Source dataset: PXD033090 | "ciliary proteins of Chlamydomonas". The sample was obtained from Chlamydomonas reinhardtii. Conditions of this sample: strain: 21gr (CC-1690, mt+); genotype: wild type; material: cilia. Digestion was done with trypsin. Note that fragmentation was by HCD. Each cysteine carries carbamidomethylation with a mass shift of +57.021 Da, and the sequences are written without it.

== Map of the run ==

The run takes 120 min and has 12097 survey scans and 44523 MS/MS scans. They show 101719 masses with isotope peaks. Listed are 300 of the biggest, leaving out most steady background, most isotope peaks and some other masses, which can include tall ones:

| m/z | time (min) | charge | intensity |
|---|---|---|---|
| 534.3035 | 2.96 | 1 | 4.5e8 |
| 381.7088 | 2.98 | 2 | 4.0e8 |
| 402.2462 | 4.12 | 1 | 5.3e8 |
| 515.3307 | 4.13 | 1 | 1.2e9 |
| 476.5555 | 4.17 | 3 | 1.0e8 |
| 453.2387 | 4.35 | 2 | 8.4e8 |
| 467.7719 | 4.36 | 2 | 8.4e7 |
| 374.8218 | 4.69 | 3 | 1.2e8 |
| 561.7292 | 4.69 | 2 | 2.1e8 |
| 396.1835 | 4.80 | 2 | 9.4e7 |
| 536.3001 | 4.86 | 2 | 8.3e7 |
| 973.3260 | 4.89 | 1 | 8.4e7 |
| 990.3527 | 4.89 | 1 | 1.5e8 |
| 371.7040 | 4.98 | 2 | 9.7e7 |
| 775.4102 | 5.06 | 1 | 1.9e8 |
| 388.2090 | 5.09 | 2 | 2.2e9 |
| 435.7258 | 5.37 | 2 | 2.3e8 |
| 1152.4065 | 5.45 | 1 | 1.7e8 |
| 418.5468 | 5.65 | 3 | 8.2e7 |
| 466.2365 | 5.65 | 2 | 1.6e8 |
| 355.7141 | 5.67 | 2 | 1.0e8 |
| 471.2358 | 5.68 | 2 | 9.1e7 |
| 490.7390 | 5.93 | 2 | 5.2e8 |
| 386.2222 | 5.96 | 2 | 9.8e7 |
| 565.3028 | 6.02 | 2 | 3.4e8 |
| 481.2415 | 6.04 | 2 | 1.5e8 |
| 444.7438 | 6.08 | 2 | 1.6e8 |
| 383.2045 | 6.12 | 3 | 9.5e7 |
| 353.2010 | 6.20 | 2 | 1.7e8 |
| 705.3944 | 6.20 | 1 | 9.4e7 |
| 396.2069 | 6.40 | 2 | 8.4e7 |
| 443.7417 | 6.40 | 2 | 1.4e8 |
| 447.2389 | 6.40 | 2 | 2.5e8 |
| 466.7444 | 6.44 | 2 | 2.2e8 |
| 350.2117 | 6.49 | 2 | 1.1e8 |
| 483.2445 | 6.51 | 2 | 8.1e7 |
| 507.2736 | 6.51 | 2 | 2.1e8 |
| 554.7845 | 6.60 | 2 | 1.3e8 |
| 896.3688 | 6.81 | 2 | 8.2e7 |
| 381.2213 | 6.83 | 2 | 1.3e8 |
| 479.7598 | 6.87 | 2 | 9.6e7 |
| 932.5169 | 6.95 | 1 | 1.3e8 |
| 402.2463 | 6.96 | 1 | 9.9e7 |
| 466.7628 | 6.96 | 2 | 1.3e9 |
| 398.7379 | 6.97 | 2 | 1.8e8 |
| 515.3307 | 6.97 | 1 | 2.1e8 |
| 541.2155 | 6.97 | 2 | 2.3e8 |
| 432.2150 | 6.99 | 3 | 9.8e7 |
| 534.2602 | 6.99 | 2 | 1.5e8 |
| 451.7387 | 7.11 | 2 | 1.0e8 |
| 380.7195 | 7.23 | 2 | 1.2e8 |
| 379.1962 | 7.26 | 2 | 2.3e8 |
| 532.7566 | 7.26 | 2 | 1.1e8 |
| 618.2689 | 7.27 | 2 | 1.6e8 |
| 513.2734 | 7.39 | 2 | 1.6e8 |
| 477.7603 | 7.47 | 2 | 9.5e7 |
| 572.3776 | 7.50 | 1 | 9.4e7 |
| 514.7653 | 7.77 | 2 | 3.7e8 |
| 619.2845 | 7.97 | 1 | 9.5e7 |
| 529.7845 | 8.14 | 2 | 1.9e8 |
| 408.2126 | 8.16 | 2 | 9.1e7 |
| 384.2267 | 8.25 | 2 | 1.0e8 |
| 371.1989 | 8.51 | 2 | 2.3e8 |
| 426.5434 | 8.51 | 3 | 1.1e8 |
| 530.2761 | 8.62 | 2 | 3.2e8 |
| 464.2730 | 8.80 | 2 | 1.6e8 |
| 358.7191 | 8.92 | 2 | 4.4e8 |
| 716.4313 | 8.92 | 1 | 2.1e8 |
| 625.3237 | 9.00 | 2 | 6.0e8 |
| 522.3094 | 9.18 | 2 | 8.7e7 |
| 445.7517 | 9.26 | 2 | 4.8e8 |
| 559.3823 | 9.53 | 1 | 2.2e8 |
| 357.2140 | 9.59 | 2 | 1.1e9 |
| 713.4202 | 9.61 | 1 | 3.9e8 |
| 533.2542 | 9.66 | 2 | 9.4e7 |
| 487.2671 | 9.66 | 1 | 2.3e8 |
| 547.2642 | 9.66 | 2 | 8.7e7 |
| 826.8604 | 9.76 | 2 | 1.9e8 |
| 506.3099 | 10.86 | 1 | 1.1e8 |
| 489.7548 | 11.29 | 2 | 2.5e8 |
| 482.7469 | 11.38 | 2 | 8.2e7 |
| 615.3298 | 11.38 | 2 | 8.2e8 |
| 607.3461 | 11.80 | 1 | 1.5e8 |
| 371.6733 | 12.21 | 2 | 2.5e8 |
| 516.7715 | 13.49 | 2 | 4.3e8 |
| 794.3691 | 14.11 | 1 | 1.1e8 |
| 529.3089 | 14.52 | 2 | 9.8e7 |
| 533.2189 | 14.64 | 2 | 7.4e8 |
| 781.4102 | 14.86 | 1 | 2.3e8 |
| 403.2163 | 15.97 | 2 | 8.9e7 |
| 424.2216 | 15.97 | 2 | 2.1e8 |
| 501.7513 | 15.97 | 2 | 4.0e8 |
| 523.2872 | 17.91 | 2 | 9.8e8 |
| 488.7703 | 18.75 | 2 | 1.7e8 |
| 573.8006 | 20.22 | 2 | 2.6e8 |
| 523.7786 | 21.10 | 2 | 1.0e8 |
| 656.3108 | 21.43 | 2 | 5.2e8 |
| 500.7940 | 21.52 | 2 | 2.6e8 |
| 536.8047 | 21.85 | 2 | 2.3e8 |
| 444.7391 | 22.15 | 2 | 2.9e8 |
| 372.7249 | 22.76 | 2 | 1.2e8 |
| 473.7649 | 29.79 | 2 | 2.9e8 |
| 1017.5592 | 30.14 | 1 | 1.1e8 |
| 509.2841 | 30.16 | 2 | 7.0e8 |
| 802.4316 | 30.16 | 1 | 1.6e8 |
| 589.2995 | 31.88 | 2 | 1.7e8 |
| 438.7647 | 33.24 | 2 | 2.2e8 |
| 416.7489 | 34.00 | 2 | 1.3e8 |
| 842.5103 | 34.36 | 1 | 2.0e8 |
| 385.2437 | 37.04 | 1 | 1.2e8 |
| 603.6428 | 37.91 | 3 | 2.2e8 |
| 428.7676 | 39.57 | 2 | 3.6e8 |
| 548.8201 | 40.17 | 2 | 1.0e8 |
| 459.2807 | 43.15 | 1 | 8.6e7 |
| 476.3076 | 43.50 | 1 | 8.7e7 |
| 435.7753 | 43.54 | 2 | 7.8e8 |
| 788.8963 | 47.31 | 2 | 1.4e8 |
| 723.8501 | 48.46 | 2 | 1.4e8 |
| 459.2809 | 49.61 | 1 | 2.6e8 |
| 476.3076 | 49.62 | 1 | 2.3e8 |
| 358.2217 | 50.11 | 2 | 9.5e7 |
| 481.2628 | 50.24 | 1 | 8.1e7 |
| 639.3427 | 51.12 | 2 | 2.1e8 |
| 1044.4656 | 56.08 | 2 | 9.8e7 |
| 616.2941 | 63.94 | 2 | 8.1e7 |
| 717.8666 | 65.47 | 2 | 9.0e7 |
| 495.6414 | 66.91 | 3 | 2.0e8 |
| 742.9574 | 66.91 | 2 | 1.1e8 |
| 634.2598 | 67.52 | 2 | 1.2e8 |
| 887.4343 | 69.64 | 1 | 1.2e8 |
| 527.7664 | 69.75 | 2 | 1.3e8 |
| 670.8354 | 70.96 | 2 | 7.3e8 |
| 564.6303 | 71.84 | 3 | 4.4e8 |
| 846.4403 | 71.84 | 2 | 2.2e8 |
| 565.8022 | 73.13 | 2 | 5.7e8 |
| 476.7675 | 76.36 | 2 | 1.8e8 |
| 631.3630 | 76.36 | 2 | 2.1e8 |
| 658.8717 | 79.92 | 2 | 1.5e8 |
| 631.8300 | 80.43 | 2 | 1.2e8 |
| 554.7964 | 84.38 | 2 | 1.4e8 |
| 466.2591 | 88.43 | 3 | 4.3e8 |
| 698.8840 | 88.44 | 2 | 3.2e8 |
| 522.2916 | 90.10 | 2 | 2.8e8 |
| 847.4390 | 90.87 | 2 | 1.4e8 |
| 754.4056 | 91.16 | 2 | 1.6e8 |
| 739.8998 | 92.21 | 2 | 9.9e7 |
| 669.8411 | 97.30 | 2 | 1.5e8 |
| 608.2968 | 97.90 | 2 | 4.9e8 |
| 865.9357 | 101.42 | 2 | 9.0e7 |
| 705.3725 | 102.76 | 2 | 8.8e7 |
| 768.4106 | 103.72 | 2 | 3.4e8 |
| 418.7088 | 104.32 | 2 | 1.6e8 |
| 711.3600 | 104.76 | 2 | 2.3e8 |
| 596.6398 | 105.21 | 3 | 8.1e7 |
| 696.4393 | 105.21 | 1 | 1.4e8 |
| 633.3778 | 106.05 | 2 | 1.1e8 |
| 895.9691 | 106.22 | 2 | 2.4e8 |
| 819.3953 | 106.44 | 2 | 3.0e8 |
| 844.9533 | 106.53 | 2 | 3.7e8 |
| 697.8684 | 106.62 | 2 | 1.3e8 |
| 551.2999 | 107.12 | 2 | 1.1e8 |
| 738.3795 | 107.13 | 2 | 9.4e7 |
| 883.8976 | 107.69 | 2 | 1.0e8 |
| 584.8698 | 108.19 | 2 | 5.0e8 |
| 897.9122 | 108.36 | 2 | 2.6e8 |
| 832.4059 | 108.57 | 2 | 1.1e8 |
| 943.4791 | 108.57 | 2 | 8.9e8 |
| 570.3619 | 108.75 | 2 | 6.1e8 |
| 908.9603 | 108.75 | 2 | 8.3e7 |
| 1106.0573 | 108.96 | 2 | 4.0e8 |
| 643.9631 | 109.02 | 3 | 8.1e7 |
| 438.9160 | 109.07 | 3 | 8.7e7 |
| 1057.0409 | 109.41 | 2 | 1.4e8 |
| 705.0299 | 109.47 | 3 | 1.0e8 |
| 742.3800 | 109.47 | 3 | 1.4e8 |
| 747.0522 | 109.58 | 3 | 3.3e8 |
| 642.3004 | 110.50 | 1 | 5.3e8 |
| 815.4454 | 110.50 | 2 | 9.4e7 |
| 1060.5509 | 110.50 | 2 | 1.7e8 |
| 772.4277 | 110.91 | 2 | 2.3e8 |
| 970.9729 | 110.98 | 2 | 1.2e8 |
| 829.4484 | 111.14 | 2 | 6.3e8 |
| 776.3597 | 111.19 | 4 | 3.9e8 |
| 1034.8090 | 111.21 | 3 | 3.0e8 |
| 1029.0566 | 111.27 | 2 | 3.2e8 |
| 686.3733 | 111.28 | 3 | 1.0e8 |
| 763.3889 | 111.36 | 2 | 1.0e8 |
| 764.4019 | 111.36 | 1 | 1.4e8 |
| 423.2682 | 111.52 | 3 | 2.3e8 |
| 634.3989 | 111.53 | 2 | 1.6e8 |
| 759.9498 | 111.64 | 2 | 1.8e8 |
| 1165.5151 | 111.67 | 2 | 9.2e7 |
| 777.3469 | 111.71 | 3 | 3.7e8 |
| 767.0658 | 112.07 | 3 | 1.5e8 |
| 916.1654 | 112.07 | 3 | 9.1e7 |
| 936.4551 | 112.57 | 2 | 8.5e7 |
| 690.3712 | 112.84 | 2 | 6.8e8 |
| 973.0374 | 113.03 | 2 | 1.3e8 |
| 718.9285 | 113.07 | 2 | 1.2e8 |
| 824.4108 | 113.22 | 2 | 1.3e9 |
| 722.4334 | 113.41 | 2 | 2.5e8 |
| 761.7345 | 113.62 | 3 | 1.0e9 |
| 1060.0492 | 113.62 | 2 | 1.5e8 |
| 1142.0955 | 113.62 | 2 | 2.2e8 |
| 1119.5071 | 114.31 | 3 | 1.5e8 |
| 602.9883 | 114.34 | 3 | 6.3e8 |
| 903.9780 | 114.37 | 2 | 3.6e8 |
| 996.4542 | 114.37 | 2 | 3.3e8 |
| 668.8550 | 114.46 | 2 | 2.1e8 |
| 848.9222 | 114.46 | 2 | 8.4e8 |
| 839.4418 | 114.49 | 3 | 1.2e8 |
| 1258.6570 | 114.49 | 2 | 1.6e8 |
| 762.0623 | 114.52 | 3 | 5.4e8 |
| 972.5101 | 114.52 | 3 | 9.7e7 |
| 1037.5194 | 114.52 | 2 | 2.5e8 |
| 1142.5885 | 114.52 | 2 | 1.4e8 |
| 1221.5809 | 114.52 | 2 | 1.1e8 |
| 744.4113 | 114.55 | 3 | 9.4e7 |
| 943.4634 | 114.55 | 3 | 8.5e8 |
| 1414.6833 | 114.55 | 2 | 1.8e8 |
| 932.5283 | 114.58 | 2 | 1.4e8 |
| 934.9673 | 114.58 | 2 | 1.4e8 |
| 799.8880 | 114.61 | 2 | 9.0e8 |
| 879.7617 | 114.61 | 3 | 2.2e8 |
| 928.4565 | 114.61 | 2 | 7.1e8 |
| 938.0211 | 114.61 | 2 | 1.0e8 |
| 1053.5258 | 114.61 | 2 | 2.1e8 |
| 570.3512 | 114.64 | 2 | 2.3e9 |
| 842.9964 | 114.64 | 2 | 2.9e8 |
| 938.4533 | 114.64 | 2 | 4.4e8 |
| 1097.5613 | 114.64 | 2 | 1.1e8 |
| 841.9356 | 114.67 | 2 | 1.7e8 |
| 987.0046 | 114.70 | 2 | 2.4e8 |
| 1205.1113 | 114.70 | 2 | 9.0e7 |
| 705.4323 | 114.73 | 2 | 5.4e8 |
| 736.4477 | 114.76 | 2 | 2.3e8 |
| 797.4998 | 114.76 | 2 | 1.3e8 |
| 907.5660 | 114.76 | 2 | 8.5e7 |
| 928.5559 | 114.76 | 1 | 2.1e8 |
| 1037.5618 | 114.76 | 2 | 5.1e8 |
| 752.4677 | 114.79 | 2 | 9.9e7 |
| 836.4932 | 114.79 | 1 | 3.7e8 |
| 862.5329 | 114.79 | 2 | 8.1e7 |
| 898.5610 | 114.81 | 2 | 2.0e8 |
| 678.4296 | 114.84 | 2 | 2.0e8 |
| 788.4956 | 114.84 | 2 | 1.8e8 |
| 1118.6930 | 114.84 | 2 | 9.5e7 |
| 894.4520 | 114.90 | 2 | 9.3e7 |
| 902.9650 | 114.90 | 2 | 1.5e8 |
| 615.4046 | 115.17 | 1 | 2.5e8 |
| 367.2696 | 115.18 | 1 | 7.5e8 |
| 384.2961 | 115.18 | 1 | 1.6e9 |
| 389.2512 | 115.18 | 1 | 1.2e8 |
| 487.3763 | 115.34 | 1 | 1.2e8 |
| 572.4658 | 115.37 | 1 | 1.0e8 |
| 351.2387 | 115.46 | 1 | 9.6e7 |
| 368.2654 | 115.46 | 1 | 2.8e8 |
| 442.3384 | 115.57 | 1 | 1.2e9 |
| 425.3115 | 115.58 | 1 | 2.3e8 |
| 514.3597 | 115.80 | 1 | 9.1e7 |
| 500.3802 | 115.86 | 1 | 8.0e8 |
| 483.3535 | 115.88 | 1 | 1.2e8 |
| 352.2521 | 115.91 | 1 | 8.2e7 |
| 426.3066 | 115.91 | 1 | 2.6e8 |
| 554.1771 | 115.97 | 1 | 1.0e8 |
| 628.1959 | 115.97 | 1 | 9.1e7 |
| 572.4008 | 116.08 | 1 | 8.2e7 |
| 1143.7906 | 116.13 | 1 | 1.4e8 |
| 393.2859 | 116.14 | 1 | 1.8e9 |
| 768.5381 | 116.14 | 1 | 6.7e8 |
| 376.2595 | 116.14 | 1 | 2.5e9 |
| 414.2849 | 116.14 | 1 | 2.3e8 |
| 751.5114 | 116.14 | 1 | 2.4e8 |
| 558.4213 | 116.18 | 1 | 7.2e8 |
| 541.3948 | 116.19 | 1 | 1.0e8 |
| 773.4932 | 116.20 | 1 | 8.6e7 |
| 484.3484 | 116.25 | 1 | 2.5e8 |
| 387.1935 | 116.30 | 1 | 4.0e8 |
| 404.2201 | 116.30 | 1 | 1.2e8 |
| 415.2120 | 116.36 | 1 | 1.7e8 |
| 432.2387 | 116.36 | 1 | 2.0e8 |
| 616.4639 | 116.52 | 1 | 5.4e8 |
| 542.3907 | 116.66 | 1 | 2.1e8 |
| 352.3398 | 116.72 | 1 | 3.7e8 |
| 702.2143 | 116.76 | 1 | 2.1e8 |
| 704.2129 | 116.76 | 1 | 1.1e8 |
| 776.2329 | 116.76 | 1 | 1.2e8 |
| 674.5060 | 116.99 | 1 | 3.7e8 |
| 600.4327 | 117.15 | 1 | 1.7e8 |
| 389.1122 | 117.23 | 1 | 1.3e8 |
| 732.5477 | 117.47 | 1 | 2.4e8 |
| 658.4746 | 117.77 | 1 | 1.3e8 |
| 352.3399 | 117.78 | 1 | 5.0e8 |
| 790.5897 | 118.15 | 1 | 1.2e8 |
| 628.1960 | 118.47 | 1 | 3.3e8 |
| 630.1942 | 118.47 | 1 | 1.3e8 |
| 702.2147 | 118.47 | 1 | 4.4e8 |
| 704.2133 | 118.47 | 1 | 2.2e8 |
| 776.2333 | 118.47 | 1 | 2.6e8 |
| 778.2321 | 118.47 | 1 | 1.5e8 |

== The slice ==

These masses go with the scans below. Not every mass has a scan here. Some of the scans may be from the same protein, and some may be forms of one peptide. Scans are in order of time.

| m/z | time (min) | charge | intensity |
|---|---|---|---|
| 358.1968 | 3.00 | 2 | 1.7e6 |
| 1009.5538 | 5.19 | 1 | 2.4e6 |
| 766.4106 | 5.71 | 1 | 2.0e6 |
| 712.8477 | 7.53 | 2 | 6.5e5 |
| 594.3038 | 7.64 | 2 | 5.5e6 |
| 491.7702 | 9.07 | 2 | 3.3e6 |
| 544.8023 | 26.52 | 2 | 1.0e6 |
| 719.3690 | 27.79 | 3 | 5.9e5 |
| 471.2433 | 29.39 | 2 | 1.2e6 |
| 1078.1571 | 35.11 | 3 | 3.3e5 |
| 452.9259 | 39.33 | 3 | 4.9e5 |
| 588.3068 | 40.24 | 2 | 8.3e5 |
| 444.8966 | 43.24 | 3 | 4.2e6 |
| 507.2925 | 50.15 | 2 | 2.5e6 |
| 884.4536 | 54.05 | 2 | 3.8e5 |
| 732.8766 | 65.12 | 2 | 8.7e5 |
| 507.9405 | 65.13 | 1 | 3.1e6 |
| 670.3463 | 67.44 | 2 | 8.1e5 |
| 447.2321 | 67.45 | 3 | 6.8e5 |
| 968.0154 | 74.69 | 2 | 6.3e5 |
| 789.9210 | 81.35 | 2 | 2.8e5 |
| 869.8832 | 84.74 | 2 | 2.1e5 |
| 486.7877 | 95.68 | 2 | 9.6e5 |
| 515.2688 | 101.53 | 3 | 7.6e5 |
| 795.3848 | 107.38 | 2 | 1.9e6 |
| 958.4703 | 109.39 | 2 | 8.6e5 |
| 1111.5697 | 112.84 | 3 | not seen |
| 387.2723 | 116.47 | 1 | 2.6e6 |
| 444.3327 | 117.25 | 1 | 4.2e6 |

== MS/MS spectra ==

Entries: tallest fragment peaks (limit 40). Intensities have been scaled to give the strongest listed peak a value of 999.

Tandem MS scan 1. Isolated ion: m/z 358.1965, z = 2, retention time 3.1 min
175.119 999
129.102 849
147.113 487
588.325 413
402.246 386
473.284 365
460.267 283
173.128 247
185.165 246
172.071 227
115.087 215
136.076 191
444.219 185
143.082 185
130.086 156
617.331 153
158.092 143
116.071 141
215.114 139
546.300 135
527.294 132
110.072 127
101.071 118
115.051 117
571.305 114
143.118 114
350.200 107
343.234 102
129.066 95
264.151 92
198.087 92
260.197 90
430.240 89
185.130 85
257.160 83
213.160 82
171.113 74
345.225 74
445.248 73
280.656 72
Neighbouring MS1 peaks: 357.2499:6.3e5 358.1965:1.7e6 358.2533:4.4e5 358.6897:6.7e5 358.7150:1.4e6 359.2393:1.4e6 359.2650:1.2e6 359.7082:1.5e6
Assigned peaks:
y1: 175.12
y3: 345.23
y4: 402.25
y5: 473.28
b2: 115.05
b3: 172.07
y1-NH3: 158.09
y6-NH3: 527.29
y6-NH3^2: 264.15
Top hit: GGGAAGGLR
Estimated probability: 99%
Could also be: none
From: Uncharacterized protein (CHLRE_01g022750v5, A0A2K3E663)

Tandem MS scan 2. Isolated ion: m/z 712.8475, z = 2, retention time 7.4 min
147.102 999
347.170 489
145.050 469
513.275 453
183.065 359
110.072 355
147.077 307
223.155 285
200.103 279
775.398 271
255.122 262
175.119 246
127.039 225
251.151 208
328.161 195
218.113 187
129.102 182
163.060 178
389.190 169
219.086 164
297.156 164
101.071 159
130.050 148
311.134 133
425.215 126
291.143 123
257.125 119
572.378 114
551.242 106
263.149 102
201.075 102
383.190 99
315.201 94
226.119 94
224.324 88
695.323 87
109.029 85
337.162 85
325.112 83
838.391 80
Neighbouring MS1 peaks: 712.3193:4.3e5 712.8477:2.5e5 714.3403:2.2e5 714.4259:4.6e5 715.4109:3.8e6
Assigned peaks:
y1: 147.08
y2: 218.11
b3: 226.12
b4: 297.16
b5: 425.22
y1-NH3: 130.05
y2-H2O: 200.10
y3-H2O: 328.16
a2: 101.07
Top hit: GAPAQQAQQAQQAQ
Estimated probability: 90%
Could also be: none
From: Uncharacterized protein (CHLRE_02g082350v5, A8I832)

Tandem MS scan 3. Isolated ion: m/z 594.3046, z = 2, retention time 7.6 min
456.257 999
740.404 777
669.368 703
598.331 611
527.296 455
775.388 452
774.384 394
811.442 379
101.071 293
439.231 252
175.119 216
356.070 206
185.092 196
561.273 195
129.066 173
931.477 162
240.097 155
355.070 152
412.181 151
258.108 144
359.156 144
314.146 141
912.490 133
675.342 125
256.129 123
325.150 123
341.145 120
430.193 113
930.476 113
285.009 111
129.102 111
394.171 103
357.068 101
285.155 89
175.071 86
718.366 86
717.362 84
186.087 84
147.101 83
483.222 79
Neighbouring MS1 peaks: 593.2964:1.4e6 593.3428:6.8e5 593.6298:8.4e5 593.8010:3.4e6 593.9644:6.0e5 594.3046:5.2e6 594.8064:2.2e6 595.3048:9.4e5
Assigned peaks:
y1: 175.12
y4: 456.26
y5: 527.30
y6: 598.33
y7: 669.37
y8: 740.40
y9: 811.44
y10: 912.49
b2: 175.07
y4-NH3: 439.23
b3-H2O: 258.11
b4-H2O: 359.16
b5-H2O: 430.19
int. PS: 185.09
int. AAAA: 285.16
Top hit: SSTTAAAAAPPSR
Estimated probability: 99%
Could also be: none
From: Uncharacterized protein (CHLRE_01g022750v5, A0A2K3E663)

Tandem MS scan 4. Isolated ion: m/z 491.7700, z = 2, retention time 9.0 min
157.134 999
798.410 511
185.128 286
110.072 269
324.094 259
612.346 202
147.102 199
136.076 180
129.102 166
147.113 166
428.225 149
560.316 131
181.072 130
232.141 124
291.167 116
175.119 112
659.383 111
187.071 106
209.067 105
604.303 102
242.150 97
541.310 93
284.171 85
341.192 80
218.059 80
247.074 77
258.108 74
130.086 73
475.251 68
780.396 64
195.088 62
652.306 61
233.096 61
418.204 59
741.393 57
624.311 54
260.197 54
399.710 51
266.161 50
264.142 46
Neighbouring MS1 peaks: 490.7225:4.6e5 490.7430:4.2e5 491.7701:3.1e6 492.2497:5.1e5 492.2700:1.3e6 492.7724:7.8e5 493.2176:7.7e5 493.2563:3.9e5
Assigned peaks:
y1: 147.11
y2: 284.17
y3: 341.19
y4: 428.23
y5: 541.31
y6: 612.35
y7: 741.39
y8: 798.41
y8^2: 399.71
b2: 185.13
b3: 242.15
y1-H2O: 129.10
y1-NH3: 130.09
y2-H2O: 266.16
y8-H2O: 780.40
a2: 157.13
int. GE: 187.07
int. GH: 195.09
int. GEA: 258.11
immonium H: 110.07
Top hit: ALGEALSGHK
Estimated probability: 99%
Could also be: none
From: Uncharacterized protein (CHLRE_01g022750v5, A0A2K3E663)

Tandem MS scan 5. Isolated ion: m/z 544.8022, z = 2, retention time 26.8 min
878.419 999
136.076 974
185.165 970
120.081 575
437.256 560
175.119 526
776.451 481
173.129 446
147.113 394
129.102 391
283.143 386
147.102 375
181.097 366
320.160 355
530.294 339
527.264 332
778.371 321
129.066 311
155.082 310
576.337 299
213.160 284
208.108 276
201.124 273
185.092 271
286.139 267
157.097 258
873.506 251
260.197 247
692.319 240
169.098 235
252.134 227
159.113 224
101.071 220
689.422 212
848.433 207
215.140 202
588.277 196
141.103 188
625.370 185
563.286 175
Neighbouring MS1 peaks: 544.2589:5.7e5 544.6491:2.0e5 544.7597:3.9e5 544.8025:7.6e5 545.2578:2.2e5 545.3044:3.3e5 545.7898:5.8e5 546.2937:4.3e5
Assigned peaks:
y1: 147.11
y2: 260.20
y5: 576.34
y6: 689.42
y7: 776.45
y8: 873.51
y8^2: 437.26
b2: 129.07
y1-H2O: 129.10
a2: 101.07
Top hit: GASPSLTQSIK
Estimated probability: 99%
Could also be: none
From: Uncharacterized protein (CHLRE_01g022750v5, A0A2K3E663)

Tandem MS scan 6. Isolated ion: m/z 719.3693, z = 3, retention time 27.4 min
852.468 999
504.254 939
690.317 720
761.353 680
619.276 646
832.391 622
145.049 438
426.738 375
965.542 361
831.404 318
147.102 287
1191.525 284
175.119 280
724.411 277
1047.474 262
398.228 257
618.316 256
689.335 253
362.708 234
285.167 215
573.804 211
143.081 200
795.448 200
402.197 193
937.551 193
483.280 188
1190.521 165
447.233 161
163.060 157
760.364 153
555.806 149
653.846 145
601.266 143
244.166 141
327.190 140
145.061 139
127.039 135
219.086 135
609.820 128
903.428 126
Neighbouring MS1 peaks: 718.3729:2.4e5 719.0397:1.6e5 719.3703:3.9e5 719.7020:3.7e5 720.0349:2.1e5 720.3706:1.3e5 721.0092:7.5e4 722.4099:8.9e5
Assigned peaks:
y1: 175.12
y5: 447.23
y6: 504.25
y7: 619.28
y8: 690.32
y9: 761.35
y10: 832.39
y11: 903.43
y13: 1047.47
y15: 1191.53
b2: 285.17
b6^2: 327.19
b7: 724.41
b7^2: 362.71
b8: 795.45
b8^2: 398.23
b9: 852.47
b9^2: 426.74
b10^2: 483.28
y7-H2O: 601.27
b15-H2O^2: 653.85
int. AA: 143.08
int. GS: 145.06
Top hit: QRPVTAAAGIGSGSAAAAN[Deamidated]GGASGR
Estimated probability: 99%
Could also be: none
From: Uncharacterized protein (CHLRE_01g022750v5, A0A2K3E663)

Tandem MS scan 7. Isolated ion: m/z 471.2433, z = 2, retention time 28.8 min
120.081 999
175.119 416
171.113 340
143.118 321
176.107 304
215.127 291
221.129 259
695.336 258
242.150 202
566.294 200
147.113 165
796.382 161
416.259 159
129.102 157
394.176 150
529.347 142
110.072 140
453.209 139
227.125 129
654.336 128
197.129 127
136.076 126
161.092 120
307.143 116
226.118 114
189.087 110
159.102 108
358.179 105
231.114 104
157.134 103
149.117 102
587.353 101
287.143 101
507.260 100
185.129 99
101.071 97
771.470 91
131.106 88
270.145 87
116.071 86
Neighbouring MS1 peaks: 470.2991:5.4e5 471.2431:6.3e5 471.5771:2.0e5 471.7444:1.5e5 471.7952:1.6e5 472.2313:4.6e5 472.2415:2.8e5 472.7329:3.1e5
Assigned peaks:
y1: 147.11
y2: 307.14
y3: 394.18
y4: 507.26
b2: 189.09
y1-H2O: 129.10
b3-H2O: 270.15
a2: 161.09
immonium F: 120.08
Top hit: TSVFLSCK
Estimated probability: 99%
Could also be: none
From: Uncharacterized protein (CHLRE_01g022750v5, A0A2K3E663)

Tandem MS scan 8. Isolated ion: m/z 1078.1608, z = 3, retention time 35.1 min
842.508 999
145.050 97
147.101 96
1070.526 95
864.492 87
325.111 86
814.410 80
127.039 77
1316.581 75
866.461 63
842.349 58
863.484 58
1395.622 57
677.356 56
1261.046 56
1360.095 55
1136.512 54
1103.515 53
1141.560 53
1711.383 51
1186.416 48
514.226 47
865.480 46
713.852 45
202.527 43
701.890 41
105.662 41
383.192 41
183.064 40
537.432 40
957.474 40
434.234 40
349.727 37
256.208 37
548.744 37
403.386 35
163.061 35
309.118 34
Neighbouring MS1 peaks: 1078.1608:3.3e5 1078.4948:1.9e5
Assigned peaks:
y4: 434.23
y7: 677.36
y8: 814.41
y11: 1070.53
y12: 1141.56
y22^2: 1103.52
y27^2: 1360.10
y28^2: 1395.62
b7: 514.23
Top hit: GGGEAAAAQGQEHAQEGEVQADAGAQHATAGTTR
Estimated probability: 60%
Could also be: none
From: Uncharacterized protein (CHLRE_01g022750v5, A0A2K3E663), if the peptide is right

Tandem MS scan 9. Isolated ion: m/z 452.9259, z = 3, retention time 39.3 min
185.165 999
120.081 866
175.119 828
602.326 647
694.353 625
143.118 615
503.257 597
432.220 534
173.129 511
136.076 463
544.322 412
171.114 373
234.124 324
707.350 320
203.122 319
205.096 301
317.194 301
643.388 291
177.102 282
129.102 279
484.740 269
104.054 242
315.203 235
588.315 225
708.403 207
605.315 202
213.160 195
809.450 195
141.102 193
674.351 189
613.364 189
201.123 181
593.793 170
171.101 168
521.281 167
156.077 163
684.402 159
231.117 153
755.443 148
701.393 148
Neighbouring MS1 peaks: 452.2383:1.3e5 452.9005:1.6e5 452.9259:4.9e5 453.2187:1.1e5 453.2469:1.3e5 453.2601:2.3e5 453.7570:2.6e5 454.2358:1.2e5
Assigned peaks:
y1: 175.12
y3: 317.19
y4: 432.22
y5: 503.26
y6: 602.33
b6: 613.36
b7: 684.40
b8: 755.44
b2-H2O^2: 120.08
Top hit: KQTAALAAVADAAR
Estimated probability: 99%
Could also be: none
From: Uncharacterized protein (CHLRE_01g022750v5, A0A2K3E663)

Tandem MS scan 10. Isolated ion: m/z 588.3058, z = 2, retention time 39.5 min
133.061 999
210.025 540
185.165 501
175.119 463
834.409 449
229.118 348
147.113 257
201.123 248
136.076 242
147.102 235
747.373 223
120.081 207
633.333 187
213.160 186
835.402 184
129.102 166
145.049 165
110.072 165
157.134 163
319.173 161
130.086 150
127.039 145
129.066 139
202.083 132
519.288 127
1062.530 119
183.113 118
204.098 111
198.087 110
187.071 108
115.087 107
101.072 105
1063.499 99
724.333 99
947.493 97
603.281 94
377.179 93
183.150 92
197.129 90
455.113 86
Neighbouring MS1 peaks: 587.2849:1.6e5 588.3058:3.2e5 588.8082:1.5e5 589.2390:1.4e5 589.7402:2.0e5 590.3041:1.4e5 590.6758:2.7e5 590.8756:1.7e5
Assigned peaks:
y1: 175.12
y3: 319.17
y5: 519.29
y6: 633.33
y7: 747.37
y8: 834.41
y9: 947.49
y10: 1062.53
b2: 229.12
a2: 201.12
Top hit: LDLSNNSLGSR
Estimated probability: 99%
Could also be: none
From: Uncharacterized protein (CHLRE_01g022750v5, A0A2K3E663)

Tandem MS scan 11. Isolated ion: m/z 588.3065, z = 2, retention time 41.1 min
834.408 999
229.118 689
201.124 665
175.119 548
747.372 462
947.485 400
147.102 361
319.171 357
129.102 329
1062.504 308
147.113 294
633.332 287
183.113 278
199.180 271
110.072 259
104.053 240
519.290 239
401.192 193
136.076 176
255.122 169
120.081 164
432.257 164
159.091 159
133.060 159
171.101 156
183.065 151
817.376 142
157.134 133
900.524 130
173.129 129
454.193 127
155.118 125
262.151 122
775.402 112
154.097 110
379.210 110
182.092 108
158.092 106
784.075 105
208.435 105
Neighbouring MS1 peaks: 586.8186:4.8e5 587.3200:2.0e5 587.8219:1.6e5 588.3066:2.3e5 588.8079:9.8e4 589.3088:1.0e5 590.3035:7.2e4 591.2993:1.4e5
The same precursor as scan 10, but 2 min later. Recurring here: that scan's b2, y1, y3, y5, y6, y7, y8 and y9.
Assigned peaks:
y1: 175.12
y2: 262.15
y3: 319.17
y4: 432.26
y5: 519.29
y6: 633.33
y7: 747.37
y8: 834.41
y9: 947.49
y10: 1062.50
b2: 229.12
y1-NH3: 158.09
y8-NH3: 817.38
a2: 201.12
Top hit: LDLSNNSLGSR
Estimated probability: 99%
Could also be: none
From: Uncharacterized protein (CHLRE_01g022750v5, A0A2K3E663)

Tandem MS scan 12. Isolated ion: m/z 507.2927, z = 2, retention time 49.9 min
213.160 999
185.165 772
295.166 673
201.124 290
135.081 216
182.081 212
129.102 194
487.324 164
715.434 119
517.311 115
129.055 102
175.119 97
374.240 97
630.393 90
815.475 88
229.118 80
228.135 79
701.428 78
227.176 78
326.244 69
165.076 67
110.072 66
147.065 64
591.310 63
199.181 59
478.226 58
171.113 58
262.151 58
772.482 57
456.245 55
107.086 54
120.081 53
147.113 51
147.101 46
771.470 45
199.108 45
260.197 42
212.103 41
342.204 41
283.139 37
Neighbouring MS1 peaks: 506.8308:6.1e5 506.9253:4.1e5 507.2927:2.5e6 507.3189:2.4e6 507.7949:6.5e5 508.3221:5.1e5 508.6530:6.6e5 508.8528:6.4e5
Assigned peaks:
y1: 175.12
y5: 517.31
y6: 630.39
y7: 701.43
y8: 815.48
b2: 199.11
a2: 171.11
Top hit: TPNALASALR
Estimated probability: 90%
Could also be: none
From: Uncharacterized protein (CHLRE_01g022750v5, A0A2K3E663)

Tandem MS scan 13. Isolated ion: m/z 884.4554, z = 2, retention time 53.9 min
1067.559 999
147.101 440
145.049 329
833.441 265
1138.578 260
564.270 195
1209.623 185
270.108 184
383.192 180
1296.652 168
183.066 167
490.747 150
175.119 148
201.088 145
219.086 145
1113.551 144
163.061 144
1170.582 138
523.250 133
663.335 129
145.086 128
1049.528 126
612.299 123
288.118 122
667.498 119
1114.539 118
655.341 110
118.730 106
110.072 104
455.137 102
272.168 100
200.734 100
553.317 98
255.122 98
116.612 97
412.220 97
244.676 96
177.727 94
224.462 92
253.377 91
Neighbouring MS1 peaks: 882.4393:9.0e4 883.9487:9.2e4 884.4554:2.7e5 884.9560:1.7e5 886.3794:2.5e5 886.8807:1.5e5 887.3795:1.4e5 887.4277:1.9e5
Assigned peaks:
y1: 175.12
y6: 564.27
y7: 663.34
y9: 833.44
y11: 1067.56
y12: 1138.58
y13: 1209.62
y14: 1296.65
b2: 201.09
b3: 288.12
y11-H2O: 1049.53
b3-H2O: 270.11
b4-H2O: 383.19
b7-H2O: 612.30
immonium H: 110.07
Top hit: AESLASAAPHGIVGSTSGR
Estimated probability: 99%
Could also be: none
From: Uncharacterized protein (CHLRE_01g022750v5, A0A2K3E663)

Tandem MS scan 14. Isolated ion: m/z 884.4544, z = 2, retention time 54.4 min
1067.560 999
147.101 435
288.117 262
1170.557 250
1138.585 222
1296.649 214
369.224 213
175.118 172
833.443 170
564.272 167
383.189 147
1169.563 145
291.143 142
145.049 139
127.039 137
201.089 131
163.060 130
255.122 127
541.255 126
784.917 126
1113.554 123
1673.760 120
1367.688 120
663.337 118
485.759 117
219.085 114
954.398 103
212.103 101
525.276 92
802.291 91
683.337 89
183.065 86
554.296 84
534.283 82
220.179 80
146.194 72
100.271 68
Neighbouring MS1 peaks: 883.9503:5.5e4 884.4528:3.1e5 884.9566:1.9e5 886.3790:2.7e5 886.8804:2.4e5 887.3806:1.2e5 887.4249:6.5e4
The same precursor as scan 13. Shared peaks include scan 13's b3, y1, y6, y7, y9, y11, y12 and y14.
Assigned peaks:
y1: 175.12
y6: 564.27
y7: 663.34
y9: 833.44
y10^2: 485.76
y11: 1067.56
y11^2: 534.28
y12: 1138.59
y14: 1296.65
y15: 1367.69
b2: 201.09
b3: 288.12
y11-H2O^2: 525.28
b4-H2O: 383.19
b6-H2O: 541.26
b8-H2O: 683.34
Top hit: AESLASAAPHGIVGSTSGR
Estimated probability: 99%
Could also be: none
From: Uncharacterized protein (CHLRE_01g022750v5, A0A2K3E663)

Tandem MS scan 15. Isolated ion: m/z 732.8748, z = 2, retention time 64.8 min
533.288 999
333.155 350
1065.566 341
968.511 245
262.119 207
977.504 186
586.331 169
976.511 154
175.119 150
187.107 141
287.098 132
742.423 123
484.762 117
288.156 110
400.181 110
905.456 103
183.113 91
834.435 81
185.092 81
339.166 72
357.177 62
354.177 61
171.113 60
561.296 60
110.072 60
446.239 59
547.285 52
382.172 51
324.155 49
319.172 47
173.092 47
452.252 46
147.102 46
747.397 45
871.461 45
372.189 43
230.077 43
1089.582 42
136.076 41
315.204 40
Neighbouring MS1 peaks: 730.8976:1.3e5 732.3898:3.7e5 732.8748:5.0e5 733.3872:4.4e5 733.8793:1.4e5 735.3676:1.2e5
Assigned peaks:
y1: 175.12
y3: 319.17
y6: 586.33
y8: 742.42
y9: 871.46
y10: 968.51
y10^2: 484.76
y11: 1065.57
y11^2: 533.29
b2: 171.11
b5: 400.18
b5-H2O: 382.17
a5: 372.19
int. GGD: 230.08
int. GGGD: 287.10
int. PPE: 324.16
Top hit: LGGGDPPEGVGPLGSR
Estimated probability: 99%
Could also be: none
From: Uncharacterized protein (CHLRE_01g022750v5, A0A2K3E663)
Further peaks fit a co-eluting peptide: ATTTLAASSVGTLDR/2 at m/z 732.39, with b2 173.09, y5 561.30, y7 747.40, y8 834.44, y10 976.51, y11 1089.58

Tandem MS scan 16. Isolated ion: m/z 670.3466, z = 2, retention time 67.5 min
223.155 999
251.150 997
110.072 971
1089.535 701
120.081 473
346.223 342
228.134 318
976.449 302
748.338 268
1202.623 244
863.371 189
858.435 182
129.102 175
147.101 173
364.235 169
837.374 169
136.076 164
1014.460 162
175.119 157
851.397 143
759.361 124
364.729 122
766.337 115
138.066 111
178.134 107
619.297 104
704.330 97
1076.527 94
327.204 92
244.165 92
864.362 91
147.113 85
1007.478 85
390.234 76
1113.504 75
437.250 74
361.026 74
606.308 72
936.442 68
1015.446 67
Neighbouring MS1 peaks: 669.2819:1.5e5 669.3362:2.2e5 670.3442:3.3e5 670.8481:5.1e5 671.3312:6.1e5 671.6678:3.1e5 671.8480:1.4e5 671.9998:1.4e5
Assigned peaks:
y1: 175.12
y6: 619.30
y7: 748.34
y8: 863.37
y9: 976.45
y10: 1089.54
y11: 1202.62
b2: 251.15
b3: 364.24
b3-H2O: 346.22
a2: 223.16
int. GLG: 228.13
immonium H: 110.07
Top hit: HLLLDECGLGGR
Estimated probability: 99%
Could also be: none
From: Uncharacterized protein (CHLRE_01g022750v5, A0A2K3E663)

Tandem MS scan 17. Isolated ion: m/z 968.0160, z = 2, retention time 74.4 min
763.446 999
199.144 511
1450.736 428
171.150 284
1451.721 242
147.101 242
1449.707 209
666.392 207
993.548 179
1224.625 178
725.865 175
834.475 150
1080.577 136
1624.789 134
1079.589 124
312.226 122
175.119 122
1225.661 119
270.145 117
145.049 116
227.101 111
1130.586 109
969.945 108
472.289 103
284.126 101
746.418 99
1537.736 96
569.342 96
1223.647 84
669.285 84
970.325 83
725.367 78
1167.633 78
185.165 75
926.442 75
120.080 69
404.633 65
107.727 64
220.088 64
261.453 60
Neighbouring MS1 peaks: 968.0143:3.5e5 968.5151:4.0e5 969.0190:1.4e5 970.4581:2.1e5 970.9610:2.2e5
Assigned peaks:
y1: 175.12
y4: 472.29
y5: 569.34
y6: 666.39
y7: 763.45
y8: 834.48
y11: 1079.59
y13: 1223.65
y15: 1449.71
y15^2: 725.37
b2: 199.14
b3: 312.23
y7-NH3: 746.42
a2: 171.15
int. PE: 227.10
int. TAP: 270.15
int. PEG: 284.13
Top hit: VVLSSPEGSSGTAPPPPVTR
Estimated probability: 99%
Could also be: none
From: Uncharacterized protein (CHLRE_01g022750v5, A0A2K3E663)

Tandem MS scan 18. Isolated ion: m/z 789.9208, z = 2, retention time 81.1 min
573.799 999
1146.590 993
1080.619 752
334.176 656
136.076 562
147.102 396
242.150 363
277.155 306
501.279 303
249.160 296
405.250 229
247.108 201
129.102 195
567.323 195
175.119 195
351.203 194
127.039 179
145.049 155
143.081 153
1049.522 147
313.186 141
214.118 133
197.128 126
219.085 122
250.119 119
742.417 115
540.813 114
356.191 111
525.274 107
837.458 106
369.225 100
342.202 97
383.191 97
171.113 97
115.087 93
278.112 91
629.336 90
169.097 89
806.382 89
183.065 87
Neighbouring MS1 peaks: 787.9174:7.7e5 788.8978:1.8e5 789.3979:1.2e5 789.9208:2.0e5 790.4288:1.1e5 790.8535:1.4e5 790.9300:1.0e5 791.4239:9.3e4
Assigned peaks:
y1: 175.12
y3: 369.23
y5: 567.32
y8: 837.46
y10^2: 525.27
y11: 1146.59
y11^2: 573.80
b2: 277.16
b3: 334.18
a2: 249.16
int. AA-CO: 115.09
int. AA: 143.08
int. VP: 197.13
int. GVPP: 351.20
immonium Y: 136.08
Top hit: IYGVPPDAAQPTPPR
Estimated probability: 99%
Could also be: none
From: Uncharacterized protein (CHLRE_01g022750v5, A0A2K3E663)

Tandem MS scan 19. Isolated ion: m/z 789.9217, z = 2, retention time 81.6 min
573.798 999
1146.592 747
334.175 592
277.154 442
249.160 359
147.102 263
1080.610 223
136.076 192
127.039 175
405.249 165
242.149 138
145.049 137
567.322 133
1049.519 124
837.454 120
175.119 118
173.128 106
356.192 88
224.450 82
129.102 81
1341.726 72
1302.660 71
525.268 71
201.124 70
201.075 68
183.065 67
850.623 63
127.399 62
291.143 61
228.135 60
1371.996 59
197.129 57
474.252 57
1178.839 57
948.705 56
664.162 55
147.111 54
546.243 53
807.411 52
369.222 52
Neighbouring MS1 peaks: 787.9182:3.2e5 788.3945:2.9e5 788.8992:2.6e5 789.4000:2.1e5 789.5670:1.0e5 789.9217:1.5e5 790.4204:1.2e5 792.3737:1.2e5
Same precursor as scan 18. The peaks in common include scan 18's b3, y1, y3, y5, y8, y10^2, y11 and y11^2.
Assigned peaks:
y1: 175.12
y3: 369.22
y5: 567.32
y8: 837.45
y10: 1049.52
y10^2: 525.27
y11: 1146.59
y11^2: 573.80
y13: 1302.66
b2: 277.15
b3: 334.18
a2: 249.16
int. VP: 197.13
immonium Y: 136.08
Top hit: IYGVPPDAAQPTPPR
Estimated probability: 99%
Could also be: none
From: Uncharacterized protein (CHLRE_01g022750v5, A0A2K3E663)

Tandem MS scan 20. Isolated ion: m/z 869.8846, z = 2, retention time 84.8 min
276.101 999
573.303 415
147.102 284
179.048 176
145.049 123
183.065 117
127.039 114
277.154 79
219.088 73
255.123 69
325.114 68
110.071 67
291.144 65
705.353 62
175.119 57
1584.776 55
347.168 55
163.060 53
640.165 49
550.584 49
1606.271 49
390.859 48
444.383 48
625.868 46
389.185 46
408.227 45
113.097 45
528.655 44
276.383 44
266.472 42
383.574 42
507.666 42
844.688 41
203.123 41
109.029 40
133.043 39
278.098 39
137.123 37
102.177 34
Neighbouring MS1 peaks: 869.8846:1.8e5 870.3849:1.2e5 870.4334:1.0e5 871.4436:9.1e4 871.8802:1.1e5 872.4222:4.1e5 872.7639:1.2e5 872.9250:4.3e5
Assigned peaks: no assignments
Top hit: no reliable match

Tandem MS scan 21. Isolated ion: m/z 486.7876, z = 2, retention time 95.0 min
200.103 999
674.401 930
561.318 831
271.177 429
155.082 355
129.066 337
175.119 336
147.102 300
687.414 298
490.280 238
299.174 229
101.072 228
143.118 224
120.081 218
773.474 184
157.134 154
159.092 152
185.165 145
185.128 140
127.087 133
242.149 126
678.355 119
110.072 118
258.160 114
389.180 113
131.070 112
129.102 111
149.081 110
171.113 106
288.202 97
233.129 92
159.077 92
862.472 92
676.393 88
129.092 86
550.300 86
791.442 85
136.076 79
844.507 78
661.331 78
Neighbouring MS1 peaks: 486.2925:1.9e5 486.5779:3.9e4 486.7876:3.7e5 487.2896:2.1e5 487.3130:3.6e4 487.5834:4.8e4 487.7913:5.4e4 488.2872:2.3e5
Assigned peaks:
y1: 175.12
y2: 288.20
y4: 490.28
y5: 561.32
y6: 674.40
y7: 773.47
y8: 844.51
b2: 129.07
b3: 200.10
b4: 299.17
y2-NH3: 271.18
a2: 101.07
int. AV-CO: 143.12
int. IA-CO: 157.13
int. AV: 171.11
int. IA: 185.13
int. AAV: 242.15
Top hit: GAAVIAAMLR
Estimated probability: 99%
Could also be: none
From: Uncharacterized protein (CHLRE_01g022750v5, A0A2K3E663)

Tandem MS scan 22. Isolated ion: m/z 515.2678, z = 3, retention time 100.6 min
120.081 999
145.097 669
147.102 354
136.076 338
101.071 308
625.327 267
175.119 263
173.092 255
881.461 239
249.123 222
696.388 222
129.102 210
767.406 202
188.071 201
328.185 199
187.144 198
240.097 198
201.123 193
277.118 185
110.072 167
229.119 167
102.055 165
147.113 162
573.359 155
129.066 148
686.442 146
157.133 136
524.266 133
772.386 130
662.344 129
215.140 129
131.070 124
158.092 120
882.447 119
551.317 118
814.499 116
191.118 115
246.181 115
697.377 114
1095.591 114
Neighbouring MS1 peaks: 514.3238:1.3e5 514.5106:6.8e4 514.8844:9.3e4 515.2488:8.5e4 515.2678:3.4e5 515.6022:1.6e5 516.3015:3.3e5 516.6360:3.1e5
Assigned peaks:
y1: 175.12
y6: 696.39
y8: 881.46
y10: 1095.59
b2: 173.09
y1-NH3: 158.09
a2: 145.10
immonium E: 102.06
immonium H: 110.07
immonium F: 120.08
Top hit: TAFETLNAAAEHLR
Estimated probability: 90%
Could also be: none
From: Uncharacterized protein (CHLRE_01g022750v5, A0A2K3E663)

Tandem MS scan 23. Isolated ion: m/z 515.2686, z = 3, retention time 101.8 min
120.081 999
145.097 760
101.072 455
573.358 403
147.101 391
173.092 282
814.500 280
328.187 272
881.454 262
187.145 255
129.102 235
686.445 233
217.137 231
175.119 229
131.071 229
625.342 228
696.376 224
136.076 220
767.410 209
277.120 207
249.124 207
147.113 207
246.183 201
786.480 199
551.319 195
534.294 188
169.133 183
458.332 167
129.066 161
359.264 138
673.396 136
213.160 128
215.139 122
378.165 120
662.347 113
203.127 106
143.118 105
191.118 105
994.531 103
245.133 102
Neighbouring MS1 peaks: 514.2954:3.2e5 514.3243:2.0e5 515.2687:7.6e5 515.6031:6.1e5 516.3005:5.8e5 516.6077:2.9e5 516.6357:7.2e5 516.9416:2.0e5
The same precursor as scan 22. The peaks in common include that scan's b2, y1, y6 and y8.
Assigned peaks:
y1: 175.12
y5: 625.34
y6: 696.38
y7: 767.41
y8: 881.45
y9: 994.53
b2: 173.09
a2: 145.10
int. FET: 378.17
immonium F: 120.08
Top hit: TAFETLNAAAEHLR
Estimated probability: 99%
Could also be: none
From: Uncharacterized protein (CHLRE_01g022750v5, A0A2K3E663)

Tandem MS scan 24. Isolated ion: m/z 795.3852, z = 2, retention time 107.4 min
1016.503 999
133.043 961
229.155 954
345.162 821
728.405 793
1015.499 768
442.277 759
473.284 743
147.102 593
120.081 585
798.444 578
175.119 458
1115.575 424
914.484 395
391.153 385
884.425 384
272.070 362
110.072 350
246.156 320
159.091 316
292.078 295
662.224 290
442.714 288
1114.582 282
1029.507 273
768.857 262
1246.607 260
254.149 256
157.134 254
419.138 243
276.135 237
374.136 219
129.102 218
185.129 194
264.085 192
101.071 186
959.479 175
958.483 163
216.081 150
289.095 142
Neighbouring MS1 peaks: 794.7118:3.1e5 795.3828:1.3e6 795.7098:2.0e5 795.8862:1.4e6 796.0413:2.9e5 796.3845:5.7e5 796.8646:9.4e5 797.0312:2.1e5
Assigned peaks:
y1: 175.12
y2: 246.16
y5: 473.28
y8: 798.44
y9: 958.48
y10: 1015.50
y11: 1114.58
b2: 185.13
b3: 345.16
a2: 157.13
immonium C(cam): 133.04
y9 isotope: 959.48
Top hit: ALCMVGCPLDGVAAR
Estimated probability: 99%
Could also be: none
From: Uncharacterized protein (CHLRE_01g022750v5, A0A2K3E663)

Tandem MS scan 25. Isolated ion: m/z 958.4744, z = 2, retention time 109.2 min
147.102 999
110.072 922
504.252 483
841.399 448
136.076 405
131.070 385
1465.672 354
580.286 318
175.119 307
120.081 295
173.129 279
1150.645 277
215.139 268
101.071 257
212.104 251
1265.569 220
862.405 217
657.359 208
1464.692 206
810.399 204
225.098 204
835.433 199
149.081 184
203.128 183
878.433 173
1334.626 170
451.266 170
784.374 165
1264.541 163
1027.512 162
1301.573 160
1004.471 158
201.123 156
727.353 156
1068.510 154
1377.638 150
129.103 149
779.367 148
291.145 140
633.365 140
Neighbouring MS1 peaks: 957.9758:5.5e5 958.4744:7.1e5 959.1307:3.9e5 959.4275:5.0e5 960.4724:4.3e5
Assigned peaks:
y1: 175.12
y6: 504.25
y10: 862.41
y12: 1004.47
y14: 1264.54
y15: 1377.64
y16: 1464.69
b2: 215.14
b4: 451.27
b6-H2O: 633.37
immonium H: 110.07
Top hit: TLVHSLMEAATAADGAGGSR via the M+1 peak
Estimated probability: 90%
Could also be: none
From: Uncharacterized protein (CHLRE_01g022750v5, A0A2K3E663)

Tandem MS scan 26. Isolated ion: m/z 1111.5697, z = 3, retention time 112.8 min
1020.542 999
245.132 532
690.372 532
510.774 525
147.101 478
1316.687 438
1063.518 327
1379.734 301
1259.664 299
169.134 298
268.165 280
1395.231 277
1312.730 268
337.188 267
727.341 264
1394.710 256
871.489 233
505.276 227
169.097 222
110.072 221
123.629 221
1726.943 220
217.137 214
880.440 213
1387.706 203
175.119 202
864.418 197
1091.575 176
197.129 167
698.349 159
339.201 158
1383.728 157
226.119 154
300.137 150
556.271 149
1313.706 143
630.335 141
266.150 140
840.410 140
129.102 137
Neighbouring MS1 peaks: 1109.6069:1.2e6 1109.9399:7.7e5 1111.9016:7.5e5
Assigned peaks:
y1: 175.12
y10: 1020.54
y10^2: 510.77
y11: 1091.58
y13: 1259.66
y13^2: 630.34
y14: 1316.69
y15: 1387.71
y32^2: 1394.71
b2: 245.13
b9: 880.44
a2: 217.14
int. PA: 169.10
int. PV-CO: 169.13
int. PV: 197.13
int. QP: 226.12
int. PAP: 266.15
int. PVA: 268.17
int. MPA: 300.14
int. APPA: 337.19
int. PVAA: 339.20
int. PAPPAA: 505.28
immonium H: 110.07
Top hit: LMMPAPPAAPGSSGAAAQPVAAAGPAAPPALAHGAMR via the M+1 peak
Estimated probability: 90%
Could also be: none
From: Uncharacterized protein (CHLRE_01g022750v5, A0A2K3E663)

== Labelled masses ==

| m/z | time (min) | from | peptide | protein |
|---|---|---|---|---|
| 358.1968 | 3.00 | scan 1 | GGGAAGGLR | Uncharacterized protein (A0A2K3E663) |
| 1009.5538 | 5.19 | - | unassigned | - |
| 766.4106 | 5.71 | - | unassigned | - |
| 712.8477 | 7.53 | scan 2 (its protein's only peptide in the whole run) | GAPAQQAQQAQQAQ | Uncharacterized protein (A8I832) (rests on one peptide) |
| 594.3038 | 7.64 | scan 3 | SSTTAAAAAPPSR | Uncharacterized protein (A0A2K3E663) |
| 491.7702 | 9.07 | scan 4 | ALGEALSGHK | Uncharacterized protein (A0A2K3E663) |
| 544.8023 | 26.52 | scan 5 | GASPSLTQSIK | Uncharacterized protein (A0A2K3E663) |
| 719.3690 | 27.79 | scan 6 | QRPVTAAAGIGSGSAAAAN[Deamidated]GGASGR | Uncharacterized protein (A0A2K3E663) |
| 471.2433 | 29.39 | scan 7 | TSVFLSCK | Uncharacterized protein (A0A2K3E663) |
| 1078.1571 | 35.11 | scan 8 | GGGEAAAAQGQEHAQEGEVQADAGAQHATAGTTR (uncertain) | Uncharacterized protein (A0A2K3E663), if the peptide is right |
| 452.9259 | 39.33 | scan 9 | KQTAALAAVADAAR | Uncharacterized protein (A0A2K3E663) |
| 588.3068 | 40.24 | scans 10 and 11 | LDLSNNSLGSR | Uncharacterized protein (A0A2K3E663) |
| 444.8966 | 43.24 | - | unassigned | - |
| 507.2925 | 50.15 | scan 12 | TPNALASALR | Uncharacterized protein (A0A2K3E663) |
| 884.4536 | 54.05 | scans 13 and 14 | AESLASAAPHGIVGSTSGR | Uncharacterized protein (A0A2K3E663) |
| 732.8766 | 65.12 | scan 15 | LGGGDPPEGVGPLGSR | Uncharacterized protein (A0A2K3E663) |
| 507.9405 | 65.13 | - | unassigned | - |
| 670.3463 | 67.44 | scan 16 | HLLLDECGLGGR | Uncharacterized protein (A0A2K3E663) |
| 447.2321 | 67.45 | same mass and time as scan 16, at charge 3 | HLLLDECGLGGR | Uncharacterized protein (A0A2K3E663) |
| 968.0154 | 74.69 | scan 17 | VVLSSPEGSSGTAPPPPVTR | Uncharacterized protein (A0A2K3E663) |
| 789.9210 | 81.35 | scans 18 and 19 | IYGVPPDAAQPTPPR | Uncharacterized protein (A0A2K3E663) |
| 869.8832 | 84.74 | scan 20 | unassigned | - |
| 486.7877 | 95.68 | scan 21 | GAAVIAAMLR | Uncharacterized protein (A0A2K3E663) |
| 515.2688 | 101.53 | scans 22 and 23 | TAFETLNAAAEHLR | Uncharacterized protein (A0A2K3E663) |
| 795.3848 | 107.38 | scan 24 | ALCMVGCPLDGVAAR | Uncharacterized protein (A0A2K3E663) |
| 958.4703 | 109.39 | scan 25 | TLVHSLMEAATAADGAGGSR via the M+1 peak | Uncharacterized protein (A0A2K3E663) |
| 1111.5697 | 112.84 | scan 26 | LMMPAPPAAPGSSGAAAQPVAAAGPAAPPALAHGAMR via the M+1 peak | Uncharacterized protein (A0A2K3E663) |
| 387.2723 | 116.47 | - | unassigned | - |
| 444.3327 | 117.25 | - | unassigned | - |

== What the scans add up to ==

- Scans 1, 3, 4, 5, 6, 7, 9, 10, 11, 12, 13, 14, 15, 16, 17, 18, 19, 21, 22, 23, 24, 25 and 26: 19 peptides of Uncharacterized protein (CHLRE_01g022750v5, A0A2K3E663). These scans cover residues 282-313, 341-348, 557-566, 658-667, 782-795, 881-900, 995-1003, 1059-1078, 1134-1145, 1251-1287, 1384-1397, 1728-1742, 1759-1784, 1817-1827, 2057-2071, 2129-2153 and 2204-2214 of its 2577 residues. Scan 8 may belong here too.